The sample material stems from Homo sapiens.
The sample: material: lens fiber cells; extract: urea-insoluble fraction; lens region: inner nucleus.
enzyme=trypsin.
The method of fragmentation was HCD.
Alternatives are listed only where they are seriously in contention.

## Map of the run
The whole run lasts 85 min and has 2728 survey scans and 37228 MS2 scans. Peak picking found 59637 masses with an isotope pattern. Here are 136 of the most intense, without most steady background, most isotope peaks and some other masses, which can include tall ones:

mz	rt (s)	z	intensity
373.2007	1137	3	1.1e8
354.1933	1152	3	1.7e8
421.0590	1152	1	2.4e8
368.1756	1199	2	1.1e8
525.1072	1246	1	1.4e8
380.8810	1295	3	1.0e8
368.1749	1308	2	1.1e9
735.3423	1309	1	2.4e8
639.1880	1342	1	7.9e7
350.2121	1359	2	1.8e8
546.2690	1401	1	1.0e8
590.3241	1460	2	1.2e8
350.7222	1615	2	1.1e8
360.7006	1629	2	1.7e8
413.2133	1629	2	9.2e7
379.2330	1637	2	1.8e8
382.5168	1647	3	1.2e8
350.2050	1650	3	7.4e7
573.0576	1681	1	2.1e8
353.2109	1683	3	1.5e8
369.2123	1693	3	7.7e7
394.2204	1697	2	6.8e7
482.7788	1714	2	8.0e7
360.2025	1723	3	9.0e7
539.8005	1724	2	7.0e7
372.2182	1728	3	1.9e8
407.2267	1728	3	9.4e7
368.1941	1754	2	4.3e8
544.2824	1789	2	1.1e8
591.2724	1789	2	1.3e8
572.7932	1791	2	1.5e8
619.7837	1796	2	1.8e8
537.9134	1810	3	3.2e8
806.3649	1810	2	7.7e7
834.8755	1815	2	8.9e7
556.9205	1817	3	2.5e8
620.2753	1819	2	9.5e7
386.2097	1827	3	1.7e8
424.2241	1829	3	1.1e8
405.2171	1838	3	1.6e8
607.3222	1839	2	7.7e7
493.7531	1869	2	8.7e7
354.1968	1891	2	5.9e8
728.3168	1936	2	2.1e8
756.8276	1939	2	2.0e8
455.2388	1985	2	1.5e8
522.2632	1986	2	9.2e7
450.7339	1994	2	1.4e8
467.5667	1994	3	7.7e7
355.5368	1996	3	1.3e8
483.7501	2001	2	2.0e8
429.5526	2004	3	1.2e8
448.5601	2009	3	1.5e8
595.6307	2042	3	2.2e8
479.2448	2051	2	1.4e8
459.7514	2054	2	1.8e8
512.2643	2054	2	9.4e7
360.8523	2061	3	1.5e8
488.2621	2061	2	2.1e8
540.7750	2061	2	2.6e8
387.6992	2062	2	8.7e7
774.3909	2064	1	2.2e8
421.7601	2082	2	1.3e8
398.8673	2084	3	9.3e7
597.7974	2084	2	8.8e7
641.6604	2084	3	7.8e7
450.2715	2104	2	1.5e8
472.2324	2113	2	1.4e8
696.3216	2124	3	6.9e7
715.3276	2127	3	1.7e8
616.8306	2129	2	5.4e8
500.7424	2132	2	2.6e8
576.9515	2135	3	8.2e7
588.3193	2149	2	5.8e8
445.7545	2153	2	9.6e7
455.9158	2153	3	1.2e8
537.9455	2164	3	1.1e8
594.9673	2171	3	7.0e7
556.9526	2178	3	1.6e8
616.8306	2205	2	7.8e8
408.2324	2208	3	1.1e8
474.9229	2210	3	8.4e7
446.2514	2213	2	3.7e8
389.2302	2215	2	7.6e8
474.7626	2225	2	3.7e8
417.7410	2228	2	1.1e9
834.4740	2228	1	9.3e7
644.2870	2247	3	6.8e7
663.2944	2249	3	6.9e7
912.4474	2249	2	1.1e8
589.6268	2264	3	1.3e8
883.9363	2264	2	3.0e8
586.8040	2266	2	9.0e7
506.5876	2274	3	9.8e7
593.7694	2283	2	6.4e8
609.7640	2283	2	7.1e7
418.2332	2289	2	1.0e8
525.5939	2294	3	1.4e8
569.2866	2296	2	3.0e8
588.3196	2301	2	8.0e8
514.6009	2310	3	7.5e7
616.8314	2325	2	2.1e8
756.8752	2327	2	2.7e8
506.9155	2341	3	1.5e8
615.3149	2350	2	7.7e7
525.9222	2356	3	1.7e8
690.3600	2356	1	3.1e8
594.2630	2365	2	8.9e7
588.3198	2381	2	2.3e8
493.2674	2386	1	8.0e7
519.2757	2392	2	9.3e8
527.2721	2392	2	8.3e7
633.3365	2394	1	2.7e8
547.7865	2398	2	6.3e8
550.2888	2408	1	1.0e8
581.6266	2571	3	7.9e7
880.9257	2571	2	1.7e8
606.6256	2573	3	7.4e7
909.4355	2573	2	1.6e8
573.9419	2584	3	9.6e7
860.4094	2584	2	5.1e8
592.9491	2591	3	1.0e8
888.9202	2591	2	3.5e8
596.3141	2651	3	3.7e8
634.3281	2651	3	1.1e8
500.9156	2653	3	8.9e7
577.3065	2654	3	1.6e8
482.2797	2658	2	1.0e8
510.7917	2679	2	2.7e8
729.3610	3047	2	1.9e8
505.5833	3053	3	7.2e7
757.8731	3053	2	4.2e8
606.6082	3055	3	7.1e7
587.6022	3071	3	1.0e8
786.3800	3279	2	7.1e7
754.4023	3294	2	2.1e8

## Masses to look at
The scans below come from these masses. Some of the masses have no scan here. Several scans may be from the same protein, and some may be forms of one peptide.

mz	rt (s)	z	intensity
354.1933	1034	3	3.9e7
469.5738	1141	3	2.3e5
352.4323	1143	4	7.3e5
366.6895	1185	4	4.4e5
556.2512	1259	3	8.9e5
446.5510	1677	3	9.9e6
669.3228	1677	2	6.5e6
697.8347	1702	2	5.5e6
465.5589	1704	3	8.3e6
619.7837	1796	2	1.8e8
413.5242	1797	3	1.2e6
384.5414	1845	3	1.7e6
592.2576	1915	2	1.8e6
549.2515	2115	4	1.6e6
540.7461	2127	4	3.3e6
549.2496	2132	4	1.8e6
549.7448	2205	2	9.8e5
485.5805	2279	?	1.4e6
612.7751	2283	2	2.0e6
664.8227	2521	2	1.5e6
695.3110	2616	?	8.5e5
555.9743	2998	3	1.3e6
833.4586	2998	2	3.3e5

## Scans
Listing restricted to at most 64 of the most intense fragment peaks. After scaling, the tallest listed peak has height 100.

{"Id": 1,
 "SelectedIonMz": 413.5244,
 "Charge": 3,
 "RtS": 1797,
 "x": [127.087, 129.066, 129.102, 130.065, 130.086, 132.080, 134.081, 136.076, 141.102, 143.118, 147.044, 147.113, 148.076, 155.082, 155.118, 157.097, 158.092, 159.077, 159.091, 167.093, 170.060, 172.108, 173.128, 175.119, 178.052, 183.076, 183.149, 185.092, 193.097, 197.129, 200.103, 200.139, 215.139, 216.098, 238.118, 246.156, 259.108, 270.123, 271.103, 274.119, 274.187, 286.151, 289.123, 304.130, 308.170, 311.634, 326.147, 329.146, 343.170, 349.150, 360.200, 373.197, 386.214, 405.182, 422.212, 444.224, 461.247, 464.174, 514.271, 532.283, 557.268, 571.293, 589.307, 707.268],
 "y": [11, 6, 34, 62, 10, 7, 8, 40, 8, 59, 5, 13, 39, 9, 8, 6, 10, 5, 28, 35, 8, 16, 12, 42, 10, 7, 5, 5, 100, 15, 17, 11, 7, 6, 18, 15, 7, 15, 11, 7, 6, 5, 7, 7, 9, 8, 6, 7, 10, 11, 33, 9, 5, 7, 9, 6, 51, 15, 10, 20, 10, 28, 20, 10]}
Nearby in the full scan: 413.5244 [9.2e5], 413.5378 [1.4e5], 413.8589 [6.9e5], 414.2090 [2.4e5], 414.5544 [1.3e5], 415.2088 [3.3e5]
What it could be:
  [Carbamidomethyl]-YQDWGATNAR [favoured]
Fragment assignments:
- int. GA, 129.066
- imm Y, 136.076
- y1-NH3+, 158.092
- imm W, 159.091
- y1+, 175.119
- a1+, 193.097
- int. TN, 216.098
- y2+, 246.156
- y6-H2O++, 286.151
- y3-NH3+, 343.170
- b2+, 349.150
- y3+, 360.200
- y4-NH3+, 444.224
- y4+, 461.247
- b3+, 464.174
- y5-H2O+, 514.271
- y5+, 532.283
- y6-H2O+, 571.293
- y6+, 589.307

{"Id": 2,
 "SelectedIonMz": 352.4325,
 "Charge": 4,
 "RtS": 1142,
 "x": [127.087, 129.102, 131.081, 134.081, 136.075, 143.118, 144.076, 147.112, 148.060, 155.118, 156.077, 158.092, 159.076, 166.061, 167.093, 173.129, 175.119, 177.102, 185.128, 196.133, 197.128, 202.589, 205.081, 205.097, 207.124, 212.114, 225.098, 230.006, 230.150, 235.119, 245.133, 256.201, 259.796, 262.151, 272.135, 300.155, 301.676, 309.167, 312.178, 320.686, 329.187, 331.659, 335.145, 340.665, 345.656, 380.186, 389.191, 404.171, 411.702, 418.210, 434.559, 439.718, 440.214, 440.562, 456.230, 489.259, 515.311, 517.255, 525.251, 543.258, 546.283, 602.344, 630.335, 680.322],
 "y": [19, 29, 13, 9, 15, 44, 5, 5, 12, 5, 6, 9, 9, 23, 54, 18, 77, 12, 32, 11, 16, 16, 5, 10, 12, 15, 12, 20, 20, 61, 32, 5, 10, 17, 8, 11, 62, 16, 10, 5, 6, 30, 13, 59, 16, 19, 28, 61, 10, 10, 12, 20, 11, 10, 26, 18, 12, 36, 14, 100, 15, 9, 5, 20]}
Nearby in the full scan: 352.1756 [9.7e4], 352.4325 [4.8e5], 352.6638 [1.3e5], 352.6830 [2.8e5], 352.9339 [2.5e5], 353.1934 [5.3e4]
What it could be:
  SC[Carbamidomethyl]RLIPHSGSHR [secure]
Fragment assignments:
- y1-NH3+, 158.092
- y1+, 175.119
- b3++, 202.589
- int. PH-CO, 207.124
- int. HS, 225.098
- int. PH, 235.119
- y7+++, 259.796
- y5++, 272.135
- y2+, 312.178
- y6-H2O++, 331.659
- y6++, 340.665
- y7-H2O++, 380.186
- y7++, 389.191
- b3+, 404.171
- y11+++, 440.562
- y4+, 456.230
- a4+, 489.259
- b4+, 517.255
- y5-H2O+, 525.251
- y5+, 543.258
- a5+, 602.344
- b5+, 630.335
- y6+, 680.322

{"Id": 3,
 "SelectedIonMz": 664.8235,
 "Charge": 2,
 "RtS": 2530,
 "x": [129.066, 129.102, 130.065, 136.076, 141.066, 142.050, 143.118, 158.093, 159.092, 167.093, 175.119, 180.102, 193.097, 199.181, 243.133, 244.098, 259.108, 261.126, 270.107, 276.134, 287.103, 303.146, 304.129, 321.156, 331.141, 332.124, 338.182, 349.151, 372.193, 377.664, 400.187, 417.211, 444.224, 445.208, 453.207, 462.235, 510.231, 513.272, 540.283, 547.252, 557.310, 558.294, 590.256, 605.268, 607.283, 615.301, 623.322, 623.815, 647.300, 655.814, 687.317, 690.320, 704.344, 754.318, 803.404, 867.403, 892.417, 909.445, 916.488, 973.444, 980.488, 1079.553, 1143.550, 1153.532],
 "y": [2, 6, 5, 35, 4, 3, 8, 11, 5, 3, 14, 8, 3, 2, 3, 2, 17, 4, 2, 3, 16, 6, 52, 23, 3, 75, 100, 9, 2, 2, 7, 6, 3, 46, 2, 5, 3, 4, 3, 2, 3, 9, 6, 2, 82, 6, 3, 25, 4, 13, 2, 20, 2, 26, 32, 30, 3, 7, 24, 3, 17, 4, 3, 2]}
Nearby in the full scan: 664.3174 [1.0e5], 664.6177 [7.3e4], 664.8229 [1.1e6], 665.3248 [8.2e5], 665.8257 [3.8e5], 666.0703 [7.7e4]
What it could be: no reliable match

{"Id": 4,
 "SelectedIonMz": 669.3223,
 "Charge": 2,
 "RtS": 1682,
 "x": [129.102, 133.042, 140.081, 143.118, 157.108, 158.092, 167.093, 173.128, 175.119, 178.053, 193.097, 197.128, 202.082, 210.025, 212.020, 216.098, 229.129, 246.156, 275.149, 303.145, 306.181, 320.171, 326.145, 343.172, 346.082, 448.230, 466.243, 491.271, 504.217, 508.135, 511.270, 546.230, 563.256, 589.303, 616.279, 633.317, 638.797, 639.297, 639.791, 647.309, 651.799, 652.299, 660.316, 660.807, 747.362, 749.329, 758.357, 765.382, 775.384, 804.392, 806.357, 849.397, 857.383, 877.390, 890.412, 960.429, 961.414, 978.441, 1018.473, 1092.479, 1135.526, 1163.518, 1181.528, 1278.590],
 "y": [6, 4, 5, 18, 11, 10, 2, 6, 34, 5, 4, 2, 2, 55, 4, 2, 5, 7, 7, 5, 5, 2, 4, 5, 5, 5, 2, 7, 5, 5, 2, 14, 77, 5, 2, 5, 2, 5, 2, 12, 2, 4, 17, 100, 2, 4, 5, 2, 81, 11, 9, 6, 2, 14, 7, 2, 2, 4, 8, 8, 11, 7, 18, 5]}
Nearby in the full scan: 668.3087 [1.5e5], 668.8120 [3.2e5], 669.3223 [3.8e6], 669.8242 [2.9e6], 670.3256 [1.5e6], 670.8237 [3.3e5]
What it could be:
  RYQDWGATNAR [secure]
Fragment assignments:
- y1-H2O+, 157.108
- y1-NH3+, 158.092
- y1+, 175.119
- int. TN, 216.098
- y2-NH3+, 229.129
- y2+, 246.156
- b2-NH3+, 303.145
- b2+, 320.171
- y3-NH3+, 343.172
- b3+, 448.230
- b4-NH3+, 546.230
- b4+, 563.256
- y6+, 589.303
- p-H2O++, 660.316
- p-NH3++, 660.807
- b5+, 749.329
- y7-NH3+, 758.357
- y7+, 775.384
- b6+, 806.357
- a7+, 849.397
- b7+, 877.390
- y8+, 890.412
- b8-H2O+, 960.429
- b8-NH3+, 961.414
- b8+, 978.441
- y9+, 1018.473
- b9+, 1092.479
- a10+, 1135.526
- b10+, 1163.518
- y10+, 1181.528

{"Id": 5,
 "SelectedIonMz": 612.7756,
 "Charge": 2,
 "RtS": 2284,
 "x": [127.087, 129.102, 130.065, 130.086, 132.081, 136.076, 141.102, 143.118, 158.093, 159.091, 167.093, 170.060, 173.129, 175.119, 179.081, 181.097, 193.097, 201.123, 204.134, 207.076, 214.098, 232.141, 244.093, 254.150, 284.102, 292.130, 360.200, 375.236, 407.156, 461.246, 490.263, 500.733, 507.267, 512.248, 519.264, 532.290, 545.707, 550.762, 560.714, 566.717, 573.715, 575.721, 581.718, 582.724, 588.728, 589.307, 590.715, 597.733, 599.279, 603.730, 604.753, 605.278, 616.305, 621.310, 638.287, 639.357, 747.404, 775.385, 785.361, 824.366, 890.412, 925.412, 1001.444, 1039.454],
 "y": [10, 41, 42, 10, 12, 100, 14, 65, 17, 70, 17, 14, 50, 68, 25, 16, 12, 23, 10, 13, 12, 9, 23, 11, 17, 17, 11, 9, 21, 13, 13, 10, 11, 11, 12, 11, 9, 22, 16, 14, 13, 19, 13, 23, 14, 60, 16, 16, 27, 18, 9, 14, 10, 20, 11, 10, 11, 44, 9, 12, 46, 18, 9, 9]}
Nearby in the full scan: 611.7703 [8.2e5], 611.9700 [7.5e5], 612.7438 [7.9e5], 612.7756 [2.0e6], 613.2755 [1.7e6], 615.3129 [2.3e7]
Relative to scan 4, the neutral mass is about 113.09 Da lighter. Recurring here: that scan's y1+, y6+, y7+ and y8+. Shifted by that mass: that scan's b2+ to 207.076 (b1+ here).
What it could be:
  [Carbamyl]-YQDWGATNAR [probable]
Fragment assignments:
- imm Y, 136.076
- y1-NH3+, 158.093
- imm W, 159.091
- y1+, 175.119
- a1+, 179.081
- b1+, 207.076
- y3+, 360.200
- y4+, 461.246
- y9-H2O++, 500.733
- y5+, 532.290
- y6+, 589.307
- y7+, 775.385
- y8+, 890.412
- y9-NH3+, 1001.444

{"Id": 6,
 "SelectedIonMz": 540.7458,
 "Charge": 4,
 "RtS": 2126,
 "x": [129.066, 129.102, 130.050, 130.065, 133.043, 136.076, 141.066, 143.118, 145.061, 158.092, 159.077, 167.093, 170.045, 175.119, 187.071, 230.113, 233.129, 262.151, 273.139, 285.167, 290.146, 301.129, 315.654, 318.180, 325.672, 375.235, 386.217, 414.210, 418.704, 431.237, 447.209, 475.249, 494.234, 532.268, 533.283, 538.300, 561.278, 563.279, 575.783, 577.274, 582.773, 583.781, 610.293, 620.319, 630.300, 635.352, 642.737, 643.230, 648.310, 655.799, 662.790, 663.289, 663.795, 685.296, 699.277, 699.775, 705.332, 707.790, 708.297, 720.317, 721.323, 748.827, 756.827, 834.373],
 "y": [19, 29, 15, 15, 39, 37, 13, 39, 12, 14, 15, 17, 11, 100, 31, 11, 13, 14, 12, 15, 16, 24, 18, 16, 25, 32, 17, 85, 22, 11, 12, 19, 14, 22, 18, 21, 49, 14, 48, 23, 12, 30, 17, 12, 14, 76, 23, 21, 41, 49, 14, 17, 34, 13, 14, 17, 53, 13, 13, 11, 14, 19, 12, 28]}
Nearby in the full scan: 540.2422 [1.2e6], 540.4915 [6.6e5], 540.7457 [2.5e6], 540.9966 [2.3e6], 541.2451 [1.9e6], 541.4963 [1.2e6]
What it could be:
  HYEC[Carbamidomethyl]SSDH[Carbamidomethyl]PNLQPYLSR [uncertain]
  [Carbamidomethyl]-HYEC[Carbamidomethyl]SSDHPNLQPYLSR [outside chance]
  HYEC[Carbamidomethyl]SSD[Carbamidomethyl]HPNLQPYLSR [outside chance]
  HYE[Carbamidomethyl]C[Carbamidomethyl]SSDHPNLQPYLSR [outside chance]
Same sequence; the site is what is uncertain.
Fragment assignments (first sequence):
- imm C(cam), 133.043
- imm Y, 136.076
- y1-NH3+, 158.092
- y1+, 175.119
- y2+, 262.151
- a2+, 273.139
- b2+, 301.129
- y5++, 318.180
- y3+, 375.235
- y4+, 538.300
- y5+, 635.352
- b10++, 642.737
- b11++, 699.277
- b11++ 13C, 699.775

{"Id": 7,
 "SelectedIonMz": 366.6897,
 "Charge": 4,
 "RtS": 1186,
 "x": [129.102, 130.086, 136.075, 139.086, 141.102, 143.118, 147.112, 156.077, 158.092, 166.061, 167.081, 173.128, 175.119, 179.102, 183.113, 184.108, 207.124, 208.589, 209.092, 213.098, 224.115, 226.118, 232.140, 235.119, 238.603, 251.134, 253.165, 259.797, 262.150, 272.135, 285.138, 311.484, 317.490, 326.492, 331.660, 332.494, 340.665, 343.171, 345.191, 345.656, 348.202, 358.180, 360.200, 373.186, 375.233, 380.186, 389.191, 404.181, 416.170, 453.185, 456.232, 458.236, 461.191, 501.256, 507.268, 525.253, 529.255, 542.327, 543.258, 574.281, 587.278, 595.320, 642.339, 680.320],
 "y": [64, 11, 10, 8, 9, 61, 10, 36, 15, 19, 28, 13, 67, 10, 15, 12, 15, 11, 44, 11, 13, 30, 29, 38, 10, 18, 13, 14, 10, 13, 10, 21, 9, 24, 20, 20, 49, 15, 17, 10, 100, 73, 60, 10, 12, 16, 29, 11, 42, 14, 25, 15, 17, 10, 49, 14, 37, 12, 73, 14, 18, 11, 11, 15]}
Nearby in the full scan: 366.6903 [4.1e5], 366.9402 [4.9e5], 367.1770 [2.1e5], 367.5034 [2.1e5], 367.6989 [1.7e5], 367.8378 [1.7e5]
Against scan 2, this peptide measures about 57.03 Da heavier. The peaks in common include that scan's y1+, y4+, y5+, y5++, y6+, y6++, y7++ and y7+++. Shifted by that mass: that scan's b3+ to 461.191, b4+ to 574.281.
What it could be:
  [Carbamidomethyl]-SC[Carbamidomethyl]RLIPHSGSHR [favoured]
Fragment assignments:
- y1-NH3+, 158.092
- y1+, 175.119
- y7+++, 259.797
- y5++, 272.135
- y6-H2O++, 331.660
- y6++, 340.665
- int. IPH, 348.202
- y7-H2O++, 380.186
- y7++, 389.191
- y4+, 456.232
- b3+, 461.191
- y5-H2O+, 525.253
- y5+, 543.258
- b4+, 574.281
- y6+, 680.320

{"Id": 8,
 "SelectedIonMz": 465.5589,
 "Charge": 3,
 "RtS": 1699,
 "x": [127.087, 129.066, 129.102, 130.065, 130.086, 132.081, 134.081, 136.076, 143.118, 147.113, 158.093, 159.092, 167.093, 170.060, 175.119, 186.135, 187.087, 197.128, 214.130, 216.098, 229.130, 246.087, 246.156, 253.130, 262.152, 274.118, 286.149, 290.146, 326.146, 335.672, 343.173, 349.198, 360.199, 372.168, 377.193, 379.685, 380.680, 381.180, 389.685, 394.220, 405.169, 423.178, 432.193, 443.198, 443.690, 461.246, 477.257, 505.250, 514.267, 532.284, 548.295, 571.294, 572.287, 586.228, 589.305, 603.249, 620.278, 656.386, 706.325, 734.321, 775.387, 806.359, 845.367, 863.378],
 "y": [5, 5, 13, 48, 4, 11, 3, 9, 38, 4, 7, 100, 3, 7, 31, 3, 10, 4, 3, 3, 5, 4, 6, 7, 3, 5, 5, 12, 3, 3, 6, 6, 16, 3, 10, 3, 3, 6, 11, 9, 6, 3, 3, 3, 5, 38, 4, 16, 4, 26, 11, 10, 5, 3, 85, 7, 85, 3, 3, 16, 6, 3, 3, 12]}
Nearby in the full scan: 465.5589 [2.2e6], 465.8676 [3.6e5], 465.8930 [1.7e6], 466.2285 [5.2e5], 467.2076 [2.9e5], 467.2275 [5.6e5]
Relative to scan 4, this peptide measures about 57.02 Da heavier. Shared peaks include that scan's y1+, y2+, y6+ and y7+. Moved by the same mass: scan 4's b2+ to 377.193, b3+ to 505.250, b4+ to 620.278, b5+ to 806.359, b6+ to 863.378.
What it could be:
  [Carbamidomethyl]-RYQDWGATNAR [probable]
Fragment assignments:
- int. GA, 129.066
- imm Y, 136.076
- y1-NH3+, 158.093
- imm W, 159.092
- y1+, 175.119
- a1+, 186.135
- b1+, 214.130
- int. TN, 216.098
- y2-NH3+, 229.130
- y2+, 246.156
- b3++, 253.130
- y6-H2O++, 286.149
- y3-NH3+, 343.173
- a2+, 349.198
- y3+, 360.199
- b2+, 377.193
- y7-NH3++, 379.685
- b6++, 432.193
- y4+, 461.246
- a3+, 477.257
- b3+, 505.250
- y5+, 532.284
- y6-H2O+, 571.294
- y6+, 589.305
- b4-NH3+, 603.249
- b4+, 620.278
- y7+, 775.387
- b5+, 806.359
- b6-H2O+, 845.367
- b6+, 863.378

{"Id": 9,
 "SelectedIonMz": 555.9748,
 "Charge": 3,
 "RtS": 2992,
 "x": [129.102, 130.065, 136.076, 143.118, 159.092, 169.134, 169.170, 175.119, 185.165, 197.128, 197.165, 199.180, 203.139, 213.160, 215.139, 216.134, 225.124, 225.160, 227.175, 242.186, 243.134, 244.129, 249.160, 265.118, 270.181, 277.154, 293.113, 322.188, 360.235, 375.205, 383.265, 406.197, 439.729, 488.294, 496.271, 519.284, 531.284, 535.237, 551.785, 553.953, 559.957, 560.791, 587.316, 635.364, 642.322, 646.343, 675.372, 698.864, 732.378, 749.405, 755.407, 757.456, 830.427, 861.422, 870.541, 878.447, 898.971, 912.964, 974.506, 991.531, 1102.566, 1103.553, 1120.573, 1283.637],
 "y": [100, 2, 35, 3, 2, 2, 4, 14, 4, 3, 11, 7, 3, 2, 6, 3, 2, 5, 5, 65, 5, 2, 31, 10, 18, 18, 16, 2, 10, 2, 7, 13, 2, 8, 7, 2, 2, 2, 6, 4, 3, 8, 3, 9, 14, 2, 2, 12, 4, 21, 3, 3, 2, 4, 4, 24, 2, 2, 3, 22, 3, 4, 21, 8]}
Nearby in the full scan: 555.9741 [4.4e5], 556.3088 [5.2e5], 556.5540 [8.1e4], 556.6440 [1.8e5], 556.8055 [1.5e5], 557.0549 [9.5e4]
What it could be:
  [Carbamidomethyl]-VILYELENFQGKR [probable]
Fragment assignments:
- a1+, 129.102
- imm Y, 136.076
- y1+, 175.119
- int. IL-CO, 199.180
- int. EL-CO, 215.139
- int. EL-H2O, 225.124
- int. IL, 227.175
- a2+, 242.186
- int. EL, 243.134
- int. LY-CO, 249.160
- int. YE-CO, 265.118
- b2+, 270.181
- int. LY, 277.154
- int. YE, 293.113
- y3+, 360.235
- y6++, 375.205
- b3+, 383.265
- int. LYE, 406.197
- y7++, 439.729
- y4+, 488.294
- y8++, 496.271
- int. ILYE, 519.284
- int. YELE, 535.237
- y9-H2O++, 551.785
- y9++, 560.791
- y5+, 635.364
- y10++, 642.322
- b5+, 675.372
- y11++, 698.864
- y6-NH3+, 732.378
- y6+, 749.405
- y12++, 755.407
- y7-NH3+, 861.422
- y7+, 878.447
- y8-NH3+, 974.506
- y8+, 991.531
- y9-H2O+, 1102.566
- y9-NH3+, 1103.553
- y9+, 1120.573
- y10+, 1283.637

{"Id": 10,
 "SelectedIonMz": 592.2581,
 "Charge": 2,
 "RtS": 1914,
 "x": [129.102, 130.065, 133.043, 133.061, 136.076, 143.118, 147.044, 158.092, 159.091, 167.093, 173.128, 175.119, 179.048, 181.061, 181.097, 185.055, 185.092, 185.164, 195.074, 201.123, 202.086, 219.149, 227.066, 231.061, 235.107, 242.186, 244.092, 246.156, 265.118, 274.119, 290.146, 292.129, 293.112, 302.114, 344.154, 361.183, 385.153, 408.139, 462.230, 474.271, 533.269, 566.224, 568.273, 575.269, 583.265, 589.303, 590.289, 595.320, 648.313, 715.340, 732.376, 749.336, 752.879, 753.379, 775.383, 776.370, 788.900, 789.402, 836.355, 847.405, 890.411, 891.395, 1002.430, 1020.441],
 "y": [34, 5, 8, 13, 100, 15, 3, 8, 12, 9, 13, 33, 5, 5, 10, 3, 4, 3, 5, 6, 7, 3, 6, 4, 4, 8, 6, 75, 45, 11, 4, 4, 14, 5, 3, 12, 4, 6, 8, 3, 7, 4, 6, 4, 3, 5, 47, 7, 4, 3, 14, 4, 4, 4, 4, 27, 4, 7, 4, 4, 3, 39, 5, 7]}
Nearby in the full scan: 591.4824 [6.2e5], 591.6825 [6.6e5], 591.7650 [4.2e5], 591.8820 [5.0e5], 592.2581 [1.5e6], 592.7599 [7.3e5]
What it could be:
  YQ[Deamidated]DWGATN[Deamidated]AR [secure]
Fragment assignments:
- imm Y, 136.076
- y1-NH3+, 158.092
- imm W, 159.091
- y1+, 175.119
- y2+, 246.156
- a2+, 265.118
- int. DW-CO, 274.119
- b2+, 293.112
- int. DW, 302.114
- y3-NH3+, 344.154
- y3+, 361.183
- b3+, 408.139
- y4+, 462.230
- y5+, 533.269
- y6+, 590.289
- y7+, 776.370
- y8+, 891.395
- y9-H2O+, 1002.430
- y9+, 1020.441

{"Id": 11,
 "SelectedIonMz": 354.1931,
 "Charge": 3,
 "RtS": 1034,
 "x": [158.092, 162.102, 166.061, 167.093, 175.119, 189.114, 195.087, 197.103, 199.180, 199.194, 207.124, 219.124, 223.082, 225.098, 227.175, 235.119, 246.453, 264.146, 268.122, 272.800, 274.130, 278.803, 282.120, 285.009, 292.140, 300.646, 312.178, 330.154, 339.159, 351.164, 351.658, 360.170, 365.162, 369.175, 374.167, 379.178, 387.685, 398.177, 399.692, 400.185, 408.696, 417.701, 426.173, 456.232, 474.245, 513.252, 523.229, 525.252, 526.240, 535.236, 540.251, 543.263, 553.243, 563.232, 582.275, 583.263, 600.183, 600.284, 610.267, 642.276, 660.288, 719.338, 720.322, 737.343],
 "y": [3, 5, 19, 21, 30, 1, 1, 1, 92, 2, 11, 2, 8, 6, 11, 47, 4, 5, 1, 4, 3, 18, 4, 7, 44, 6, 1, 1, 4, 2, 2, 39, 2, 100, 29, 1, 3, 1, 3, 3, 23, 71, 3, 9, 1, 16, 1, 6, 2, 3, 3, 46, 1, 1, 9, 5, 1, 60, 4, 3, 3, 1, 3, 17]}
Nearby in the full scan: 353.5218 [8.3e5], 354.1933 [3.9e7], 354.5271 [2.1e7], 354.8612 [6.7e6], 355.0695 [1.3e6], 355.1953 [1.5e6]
What it could be:
  LIPHSGSH[Carbamidomethyl]R [uncertain]
Fragment assignments:
- y1-NH3+, 158.092
- y1+, 175.119
- int. HS-CO, 197.103
- a2+, 199.180
- int. PH-CO, 207.124
- int. HS, 225.098
- b2+, 227.175
- int. PH, 235.119
- y6+++, 246.453
- y7+++, 278.803
- int. SH[Carbamidomethyl], 282.120
- y5++, 300.646
- y6-H2O++, 360.170
- y6++, 369.175
- y7-H2O++, 408.696
- y7++, 417.701
- int. SGSH[Carbamidomethyl], 426.173
- y3+, 456.232
- y8++, 474.245
- y4+, 513.252
- y5-H2O+, 582.275
- y5-NH3+, 583.263
- y5+, 600.284
- int. PHSGSH[Carbamidomethyl], 660.288
- y6-H2O+, 719.338
- y6-NH3+, 720.322
- y6+, 737.343

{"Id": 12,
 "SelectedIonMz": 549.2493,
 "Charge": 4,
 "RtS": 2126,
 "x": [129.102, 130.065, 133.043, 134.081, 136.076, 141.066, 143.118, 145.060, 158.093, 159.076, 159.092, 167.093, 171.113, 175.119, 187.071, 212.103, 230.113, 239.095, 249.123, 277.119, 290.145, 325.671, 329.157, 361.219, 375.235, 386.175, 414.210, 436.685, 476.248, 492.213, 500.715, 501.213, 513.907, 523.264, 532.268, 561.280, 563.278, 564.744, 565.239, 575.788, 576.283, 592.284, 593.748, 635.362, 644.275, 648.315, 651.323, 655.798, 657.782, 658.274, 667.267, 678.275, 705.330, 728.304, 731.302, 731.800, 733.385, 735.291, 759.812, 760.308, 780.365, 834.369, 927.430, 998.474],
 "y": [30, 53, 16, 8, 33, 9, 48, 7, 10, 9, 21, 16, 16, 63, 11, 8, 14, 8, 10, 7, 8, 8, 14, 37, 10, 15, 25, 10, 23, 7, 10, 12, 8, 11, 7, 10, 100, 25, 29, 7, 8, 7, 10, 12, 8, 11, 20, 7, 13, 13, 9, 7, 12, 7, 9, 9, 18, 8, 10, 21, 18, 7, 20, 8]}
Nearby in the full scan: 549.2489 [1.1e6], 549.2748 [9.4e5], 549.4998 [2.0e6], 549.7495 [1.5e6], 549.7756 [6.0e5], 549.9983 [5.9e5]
What it could be:
  RGDYADH[Carbamidomethyl]QQWM[Oxidation]GLSDSVR [favoured]
Fragment assignments:
- imm Y, 136.076
- int. GL-CO, 143.118
- y1-NH3+, 158.093
- int. AD-CO, 159.076
- imm W, 159.092
- int. GL, 171.113
- y1+, 175.119
- int. AD, 187.071
- y4-NH3++, 230.113
- b3+, 329.157
- y3+, 361.219
- b7++, 436.685
- y4+, 476.248
- b8++, 500.715
- b8++ 13C, 501.213
- y5+, 563.278
- b9++, 564.744
- b10++, 657.782
- b11++, 731.302
- b11++ 13C, 731.800
- y7+, 733.385
- b12++, 759.812

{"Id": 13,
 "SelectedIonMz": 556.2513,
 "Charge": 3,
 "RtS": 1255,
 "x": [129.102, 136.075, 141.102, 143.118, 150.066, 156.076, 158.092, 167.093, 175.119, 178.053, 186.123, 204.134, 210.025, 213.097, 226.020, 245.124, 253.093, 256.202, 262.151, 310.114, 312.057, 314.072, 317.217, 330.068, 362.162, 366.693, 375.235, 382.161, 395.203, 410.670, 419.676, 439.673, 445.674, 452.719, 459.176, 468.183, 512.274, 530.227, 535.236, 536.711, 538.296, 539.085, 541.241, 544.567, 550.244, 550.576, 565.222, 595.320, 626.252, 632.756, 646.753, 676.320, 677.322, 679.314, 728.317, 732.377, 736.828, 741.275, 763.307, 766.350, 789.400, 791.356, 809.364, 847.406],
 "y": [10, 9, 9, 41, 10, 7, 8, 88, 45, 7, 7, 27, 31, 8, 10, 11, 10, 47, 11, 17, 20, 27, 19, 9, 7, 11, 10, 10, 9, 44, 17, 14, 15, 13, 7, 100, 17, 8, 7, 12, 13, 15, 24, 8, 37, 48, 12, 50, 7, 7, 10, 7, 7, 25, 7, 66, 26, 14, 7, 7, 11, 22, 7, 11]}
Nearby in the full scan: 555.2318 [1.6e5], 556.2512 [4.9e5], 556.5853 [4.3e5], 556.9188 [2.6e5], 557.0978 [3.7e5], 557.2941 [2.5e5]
What it could be: unidentified

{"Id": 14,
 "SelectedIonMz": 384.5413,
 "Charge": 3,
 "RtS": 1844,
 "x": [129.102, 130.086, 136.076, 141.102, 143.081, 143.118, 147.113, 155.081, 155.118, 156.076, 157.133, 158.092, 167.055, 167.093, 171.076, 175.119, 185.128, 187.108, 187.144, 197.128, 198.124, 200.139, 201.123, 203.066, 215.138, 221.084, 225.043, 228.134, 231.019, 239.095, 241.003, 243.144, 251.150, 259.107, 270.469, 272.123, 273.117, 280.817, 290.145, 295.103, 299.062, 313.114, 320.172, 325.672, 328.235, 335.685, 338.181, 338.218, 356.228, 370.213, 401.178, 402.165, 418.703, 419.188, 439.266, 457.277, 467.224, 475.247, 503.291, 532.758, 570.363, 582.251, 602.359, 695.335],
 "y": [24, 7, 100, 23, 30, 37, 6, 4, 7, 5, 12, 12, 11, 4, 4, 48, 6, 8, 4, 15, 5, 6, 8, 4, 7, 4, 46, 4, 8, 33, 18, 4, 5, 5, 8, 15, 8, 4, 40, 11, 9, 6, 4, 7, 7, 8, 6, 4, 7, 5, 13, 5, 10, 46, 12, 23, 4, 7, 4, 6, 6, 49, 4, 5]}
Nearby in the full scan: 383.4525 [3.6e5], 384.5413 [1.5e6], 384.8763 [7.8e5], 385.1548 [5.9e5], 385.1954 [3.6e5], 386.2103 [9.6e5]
What it could be:
  [Carbamidomethyl]-GKITLYEDR [uncertain]
  GK[Carbamidomethyl]ITLYEDR [outside chance]
Same sequence; the site is what is uncertain.
Fragment assignments (first sequence):
- imm Y, 136.076
- y1-NH3+, 158.092
- y1+, 175.119
- int. IT-CO, 187.144
- int. IT-H2O, 197.128
- int. IT, 215.138
- b2+, 243.144
- y2-NH3+, 273.117
- y2+, 290.145
- a3+, 328.235
- b3-H2O+, 338.218
- b3+, 356.228
- y3-H2O+, 401.178
- y3-NH3+, 402.165
- y3+, 419.188
- b4-H2O+, 439.266
- b4+, 457.277
- b5+, 570.363
- y4+, 582.251
- y5+, 695.335

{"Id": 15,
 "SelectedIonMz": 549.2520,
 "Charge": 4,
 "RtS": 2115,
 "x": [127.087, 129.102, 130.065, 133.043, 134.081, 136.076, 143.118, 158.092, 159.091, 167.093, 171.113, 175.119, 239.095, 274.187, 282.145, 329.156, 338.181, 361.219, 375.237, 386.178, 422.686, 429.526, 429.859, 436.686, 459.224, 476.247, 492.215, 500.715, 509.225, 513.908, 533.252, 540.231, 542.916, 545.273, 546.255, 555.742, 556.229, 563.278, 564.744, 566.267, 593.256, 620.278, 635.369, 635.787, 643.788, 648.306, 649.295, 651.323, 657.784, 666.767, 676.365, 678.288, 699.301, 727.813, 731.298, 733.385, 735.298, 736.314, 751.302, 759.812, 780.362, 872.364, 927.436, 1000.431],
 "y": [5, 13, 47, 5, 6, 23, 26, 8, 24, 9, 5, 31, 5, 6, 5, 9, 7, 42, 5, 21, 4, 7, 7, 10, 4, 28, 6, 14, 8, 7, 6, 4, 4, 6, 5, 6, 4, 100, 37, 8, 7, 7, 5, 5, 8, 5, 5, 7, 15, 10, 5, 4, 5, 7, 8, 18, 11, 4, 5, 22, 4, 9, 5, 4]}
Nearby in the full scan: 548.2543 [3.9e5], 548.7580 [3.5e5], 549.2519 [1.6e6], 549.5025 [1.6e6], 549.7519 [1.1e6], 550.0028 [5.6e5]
What it could be:
  [Carbamidomethyl]-RGDYADHQQWM[Oxidation]GLSDSVR [uncertain]
  RGD[Carbamidomethyl]YADHQQWM[Oxidation]GLSDSVR [outside chance]
Same sequence; the site is what is uncertain.
Fragment assignments (first sequence):
- imm Y, 136.076
- int. GL-CO, 143.118
- y1-NH3+, 158.092
- imm W, 159.091
- int. GL, 171.113
- y1+, 175.119
- y2+, 274.187
- y5++, 282.145
- y3+, 361.219
- b3+, 386.178
- b7++, 436.686
- y4-NH3+, 459.224
- y4+, 476.247
- b8++, 500.715
- p-CH4SO++++, 533.252
- y5-H2O+, 545.273
- y5-NH3+, 546.255
- b9-H2O++, 555.742
- b9-NH3++, 556.229
- y5+, 563.278
- b9++, 564.744
- b5+, 620.278
- b10++, 657.784
- y6+, 676.365
- b11++, 731.298
- y7+, 733.385
- b12-NH3++, 751.302
- b12++, 759.812
- b7+, 872.364
- b8+, 1000.431

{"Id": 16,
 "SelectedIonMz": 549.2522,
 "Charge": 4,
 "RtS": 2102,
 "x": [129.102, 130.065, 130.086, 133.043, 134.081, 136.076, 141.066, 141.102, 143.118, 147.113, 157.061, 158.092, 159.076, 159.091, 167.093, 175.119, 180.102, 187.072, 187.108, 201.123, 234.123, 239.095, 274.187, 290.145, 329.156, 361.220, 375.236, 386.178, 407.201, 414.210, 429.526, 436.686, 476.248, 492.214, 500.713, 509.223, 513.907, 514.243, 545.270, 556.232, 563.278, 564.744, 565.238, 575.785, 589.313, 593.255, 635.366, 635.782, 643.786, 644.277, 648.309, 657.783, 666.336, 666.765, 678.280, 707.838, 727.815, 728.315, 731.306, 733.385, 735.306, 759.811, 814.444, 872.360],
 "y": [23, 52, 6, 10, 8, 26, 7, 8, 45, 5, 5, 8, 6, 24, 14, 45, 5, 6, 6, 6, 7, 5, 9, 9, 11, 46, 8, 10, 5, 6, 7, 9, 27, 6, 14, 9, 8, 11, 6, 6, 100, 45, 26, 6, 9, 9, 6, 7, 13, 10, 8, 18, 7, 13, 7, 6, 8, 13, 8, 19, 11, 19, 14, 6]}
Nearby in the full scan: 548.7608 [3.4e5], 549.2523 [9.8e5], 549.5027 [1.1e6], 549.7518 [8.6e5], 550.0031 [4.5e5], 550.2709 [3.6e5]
What it could be:
  RGDYADH[Carbamidomethyl]QQWM[Oxidation]GLSDSVR [outside chance]
  [Carbamidomethyl]-RGDYADHQQWM[Oxidation]GLSDSVR [outside chance]
  RGDYAD[Carbamidomethyl]HQQWM[Oxidation]GLSDSVR [outside chance]
Same sequence; the site is what is uncertain.
Fragment assignments (first sequence):
- imm Y, 136.076
- y1-NH3+, 158.092
- int. AD-CO, 159.076
- imm W, 159.091
- y1+, 175.119
- int. AD, 187.072
- int. SV, 187.108
- int. LS, 201.123
- y2+, 274.187
- b3+, 329.156
- y3+, 361.220
- b7++, 436.686
- y4+, 476.248
- b4+, 492.214
- b8++, 500.713
- y5-H2O+, 545.270
- b9-NH3++, 556.232
- y5+, 563.278
- b9++, 564.744
- b10++, 657.783
- b6+, 678.280
- b11++, 731.306
- y7+, 733.385
- b12++, 759.811
- b7+, 872.360

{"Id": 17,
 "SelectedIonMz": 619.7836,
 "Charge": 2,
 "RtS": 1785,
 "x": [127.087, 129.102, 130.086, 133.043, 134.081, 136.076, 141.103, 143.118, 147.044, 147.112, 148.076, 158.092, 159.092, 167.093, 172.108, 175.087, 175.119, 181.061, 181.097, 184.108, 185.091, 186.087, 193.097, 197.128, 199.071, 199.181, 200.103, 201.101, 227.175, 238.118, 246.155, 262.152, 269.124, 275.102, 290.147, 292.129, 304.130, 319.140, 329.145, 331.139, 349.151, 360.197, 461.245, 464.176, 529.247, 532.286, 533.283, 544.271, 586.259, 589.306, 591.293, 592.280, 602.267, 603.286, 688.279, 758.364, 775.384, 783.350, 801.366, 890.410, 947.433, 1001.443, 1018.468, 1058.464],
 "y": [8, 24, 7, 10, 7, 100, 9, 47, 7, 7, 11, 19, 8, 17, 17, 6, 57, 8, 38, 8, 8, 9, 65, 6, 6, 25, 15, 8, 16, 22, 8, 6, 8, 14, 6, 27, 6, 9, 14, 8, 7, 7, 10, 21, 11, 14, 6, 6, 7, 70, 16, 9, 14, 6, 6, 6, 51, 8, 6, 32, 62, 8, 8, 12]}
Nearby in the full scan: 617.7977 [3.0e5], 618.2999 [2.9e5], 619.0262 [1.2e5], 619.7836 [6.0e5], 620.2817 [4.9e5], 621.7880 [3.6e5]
What it could be:
  [Carbamidomethyl]-YQDWGATNAR [uncertain]
  YQD[Carbamidomethyl]WGATNAR [outside chance]
Same sequence; the site is what is uncertain.
Fragment assignments (first sequence):
- imm Y, 136.076
- y1-NH3+, 158.092
- imm W, 159.092
- y1+, 175.119
- int. NA, 186.087
- a1+, 193.097
- y2+, 246.155
- b2-H2O+, 331.139
- b2+, 349.151
- y3+, 360.197
- y4+, 461.245
- b3+, 464.176
- y5+, 532.286
- y6+, 589.306
- y7-NH3+, 758.364
- y7+, 775.384
- y8+, 890.410
- y9-NH3+, 1001.443
- y9+, 1018.468

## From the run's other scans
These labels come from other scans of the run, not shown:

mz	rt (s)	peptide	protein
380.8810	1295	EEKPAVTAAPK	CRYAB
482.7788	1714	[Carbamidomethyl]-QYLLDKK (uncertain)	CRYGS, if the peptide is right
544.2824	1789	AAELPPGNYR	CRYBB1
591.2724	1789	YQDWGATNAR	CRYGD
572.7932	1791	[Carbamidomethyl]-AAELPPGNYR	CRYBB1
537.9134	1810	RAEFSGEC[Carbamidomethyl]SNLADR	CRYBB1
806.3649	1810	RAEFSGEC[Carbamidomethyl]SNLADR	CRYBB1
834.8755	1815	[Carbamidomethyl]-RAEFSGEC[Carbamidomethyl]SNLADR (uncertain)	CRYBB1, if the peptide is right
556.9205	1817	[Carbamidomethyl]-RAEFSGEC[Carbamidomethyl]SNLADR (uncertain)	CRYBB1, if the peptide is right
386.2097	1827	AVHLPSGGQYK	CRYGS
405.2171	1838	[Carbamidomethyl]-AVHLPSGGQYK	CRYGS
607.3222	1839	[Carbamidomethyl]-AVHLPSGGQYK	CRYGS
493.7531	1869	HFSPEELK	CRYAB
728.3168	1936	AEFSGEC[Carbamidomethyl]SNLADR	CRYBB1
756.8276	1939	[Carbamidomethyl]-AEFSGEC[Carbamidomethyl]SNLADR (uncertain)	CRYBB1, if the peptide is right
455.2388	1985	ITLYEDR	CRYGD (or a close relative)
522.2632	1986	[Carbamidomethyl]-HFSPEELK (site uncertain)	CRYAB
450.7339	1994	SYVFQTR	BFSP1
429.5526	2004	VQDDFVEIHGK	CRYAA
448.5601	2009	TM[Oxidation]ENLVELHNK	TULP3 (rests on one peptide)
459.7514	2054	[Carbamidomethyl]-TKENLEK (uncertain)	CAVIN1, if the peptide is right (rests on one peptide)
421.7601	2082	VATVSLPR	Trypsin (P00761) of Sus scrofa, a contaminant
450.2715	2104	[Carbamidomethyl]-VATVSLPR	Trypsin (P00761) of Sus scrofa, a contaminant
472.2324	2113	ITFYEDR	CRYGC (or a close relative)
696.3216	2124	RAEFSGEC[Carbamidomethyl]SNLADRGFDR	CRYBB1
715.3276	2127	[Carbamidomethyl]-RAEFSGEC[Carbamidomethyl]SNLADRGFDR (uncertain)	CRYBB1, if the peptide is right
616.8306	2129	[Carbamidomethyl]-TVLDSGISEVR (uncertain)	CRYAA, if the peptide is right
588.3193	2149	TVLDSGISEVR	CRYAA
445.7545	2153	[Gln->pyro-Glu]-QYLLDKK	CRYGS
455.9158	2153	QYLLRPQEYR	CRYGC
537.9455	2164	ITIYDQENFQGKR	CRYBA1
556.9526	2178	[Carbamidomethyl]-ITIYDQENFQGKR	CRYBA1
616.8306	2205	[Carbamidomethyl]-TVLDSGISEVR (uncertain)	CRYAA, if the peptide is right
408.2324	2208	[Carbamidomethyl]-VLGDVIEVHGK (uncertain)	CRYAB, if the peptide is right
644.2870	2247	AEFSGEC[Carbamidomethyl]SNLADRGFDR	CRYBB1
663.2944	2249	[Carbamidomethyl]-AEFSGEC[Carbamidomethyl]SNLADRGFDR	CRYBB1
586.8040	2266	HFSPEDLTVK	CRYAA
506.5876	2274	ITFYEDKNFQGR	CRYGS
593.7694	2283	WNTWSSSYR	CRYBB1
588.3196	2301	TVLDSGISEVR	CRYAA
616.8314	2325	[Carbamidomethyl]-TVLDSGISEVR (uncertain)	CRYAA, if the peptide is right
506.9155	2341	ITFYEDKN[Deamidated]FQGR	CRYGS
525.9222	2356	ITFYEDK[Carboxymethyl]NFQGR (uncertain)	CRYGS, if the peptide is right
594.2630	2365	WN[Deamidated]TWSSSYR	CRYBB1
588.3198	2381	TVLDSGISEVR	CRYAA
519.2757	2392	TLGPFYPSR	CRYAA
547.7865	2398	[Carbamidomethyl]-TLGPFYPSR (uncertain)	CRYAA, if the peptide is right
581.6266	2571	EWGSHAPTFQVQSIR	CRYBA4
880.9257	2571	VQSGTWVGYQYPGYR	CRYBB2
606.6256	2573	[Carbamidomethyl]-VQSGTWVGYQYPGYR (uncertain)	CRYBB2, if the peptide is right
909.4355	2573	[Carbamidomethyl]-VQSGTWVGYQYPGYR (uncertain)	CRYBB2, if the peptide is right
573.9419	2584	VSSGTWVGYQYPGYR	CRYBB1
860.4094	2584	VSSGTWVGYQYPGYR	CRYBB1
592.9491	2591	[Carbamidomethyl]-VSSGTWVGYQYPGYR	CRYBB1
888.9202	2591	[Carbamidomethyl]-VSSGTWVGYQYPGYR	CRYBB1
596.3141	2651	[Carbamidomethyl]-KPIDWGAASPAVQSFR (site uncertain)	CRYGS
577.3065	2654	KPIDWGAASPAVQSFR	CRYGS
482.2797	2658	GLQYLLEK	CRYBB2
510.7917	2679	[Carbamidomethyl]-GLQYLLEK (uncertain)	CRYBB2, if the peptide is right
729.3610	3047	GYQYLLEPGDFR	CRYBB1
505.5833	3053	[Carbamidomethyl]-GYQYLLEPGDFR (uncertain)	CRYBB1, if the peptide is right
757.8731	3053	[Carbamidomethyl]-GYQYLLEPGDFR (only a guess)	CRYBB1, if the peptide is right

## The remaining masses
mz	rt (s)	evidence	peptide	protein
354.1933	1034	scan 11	LIPHSGSH[Carbamidomethyl]R (uncertain)	CRYGD, if the peptide is right
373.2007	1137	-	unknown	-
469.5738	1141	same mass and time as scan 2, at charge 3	SC[Carbamidomethyl]RLIPHSGSHR	CRYGD
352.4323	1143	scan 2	SC[Carbamidomethyl]RLIPHSGSHR	CRYGD
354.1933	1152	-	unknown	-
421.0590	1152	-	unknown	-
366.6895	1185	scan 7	[Carbamidomethyl]-SC[Carbamidomethyl]RLIPHSGSHR (uncertain)	CRYGD, if the peptide is right
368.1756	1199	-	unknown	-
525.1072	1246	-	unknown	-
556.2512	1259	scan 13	unknown	-
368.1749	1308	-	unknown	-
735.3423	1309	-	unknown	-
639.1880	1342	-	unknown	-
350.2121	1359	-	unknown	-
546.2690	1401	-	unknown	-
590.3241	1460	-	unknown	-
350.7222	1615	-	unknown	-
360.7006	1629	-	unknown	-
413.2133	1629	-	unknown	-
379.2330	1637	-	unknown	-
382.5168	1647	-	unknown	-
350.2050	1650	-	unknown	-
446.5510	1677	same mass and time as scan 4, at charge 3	RYQDWGATNAR	CRYGD
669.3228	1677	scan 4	RYQDWGATNAR	CRYGD
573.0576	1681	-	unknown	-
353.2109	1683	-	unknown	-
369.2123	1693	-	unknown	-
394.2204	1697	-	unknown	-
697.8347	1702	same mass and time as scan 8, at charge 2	[Carbamidomethyl]-RYQDWGATNAR	CRYGD
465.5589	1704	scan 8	[Carbamidomethyl]-RYQDWGATNAR	CRYGD
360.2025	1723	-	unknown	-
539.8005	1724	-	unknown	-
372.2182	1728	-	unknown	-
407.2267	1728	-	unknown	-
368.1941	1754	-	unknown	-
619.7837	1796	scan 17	[Carbamidomethyl]-YQDWGATNAR (only a guess)	CRYGD, if the peptide is right
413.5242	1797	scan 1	[Carbamidomethyl]-YQDWGATNAR (uncertain)	CRYGD, if the peptide is right
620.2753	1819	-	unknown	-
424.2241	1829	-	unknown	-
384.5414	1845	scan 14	[Carbamidomethyl]-GKITLYEDR (uncertain)	CRYGD, if the peptide is right
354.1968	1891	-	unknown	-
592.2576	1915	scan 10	YQ[Deamidated]DWGATN[Deamidated]AR	CRYGD
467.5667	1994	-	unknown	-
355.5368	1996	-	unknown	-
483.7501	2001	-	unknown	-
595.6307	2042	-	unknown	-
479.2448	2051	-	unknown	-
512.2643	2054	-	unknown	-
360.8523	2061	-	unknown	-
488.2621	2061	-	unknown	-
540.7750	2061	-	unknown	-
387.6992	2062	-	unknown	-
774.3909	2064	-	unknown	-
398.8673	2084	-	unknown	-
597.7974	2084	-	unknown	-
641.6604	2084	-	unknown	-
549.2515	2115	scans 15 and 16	[Carbamidomethyl]-RGDYADHQQWM[Oxidation]GLSDSVR (uncertain)	CRYGD, if the peptide is right
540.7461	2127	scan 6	HYEC[Carbamidomethyl]SSDH[Carbamidomethyl]PNLQPYLSR (only a guess)	CRYGD, if the peptide is right
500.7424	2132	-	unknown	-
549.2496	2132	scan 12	RGDYADH[Carbamidomethyl]QQWM[Oxidation]GLSDSVR (uncertain)	CRYGD, if the peptide is right
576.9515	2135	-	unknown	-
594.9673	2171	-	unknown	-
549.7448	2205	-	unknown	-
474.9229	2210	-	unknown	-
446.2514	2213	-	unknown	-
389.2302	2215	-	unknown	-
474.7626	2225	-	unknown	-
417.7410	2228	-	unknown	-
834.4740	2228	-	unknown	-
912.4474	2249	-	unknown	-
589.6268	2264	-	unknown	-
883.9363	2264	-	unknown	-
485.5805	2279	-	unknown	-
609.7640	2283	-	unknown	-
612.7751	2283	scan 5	[Carbamyl]-YQDWGATNAR	CRYGD
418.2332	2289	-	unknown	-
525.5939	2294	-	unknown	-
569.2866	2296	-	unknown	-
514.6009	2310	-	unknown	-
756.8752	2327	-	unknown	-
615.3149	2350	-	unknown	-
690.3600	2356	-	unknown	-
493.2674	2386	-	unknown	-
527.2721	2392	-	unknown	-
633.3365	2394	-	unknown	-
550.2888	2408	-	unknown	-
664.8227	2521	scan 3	unknown	-
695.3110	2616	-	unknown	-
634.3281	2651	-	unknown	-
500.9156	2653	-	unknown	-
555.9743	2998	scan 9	[Carbamidomethyl]-VILYELENFQGKR	CRYBB3
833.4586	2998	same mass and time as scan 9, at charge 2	[Carbamidomethyl]-VILYELENFQGKR	CRYBB3
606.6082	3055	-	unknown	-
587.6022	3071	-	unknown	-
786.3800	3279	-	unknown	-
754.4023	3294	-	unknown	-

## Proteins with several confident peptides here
- Scans 2, 4, 5, 8 and 10: 3 peptides of Gamma-crystallin D (CRYGD, P07320). These scans cover residues 78-89 and 153-163 of its 174 residues. Scans 1, 6, 7, 11, 12, 14, 15, 16 and 17 may belong here too.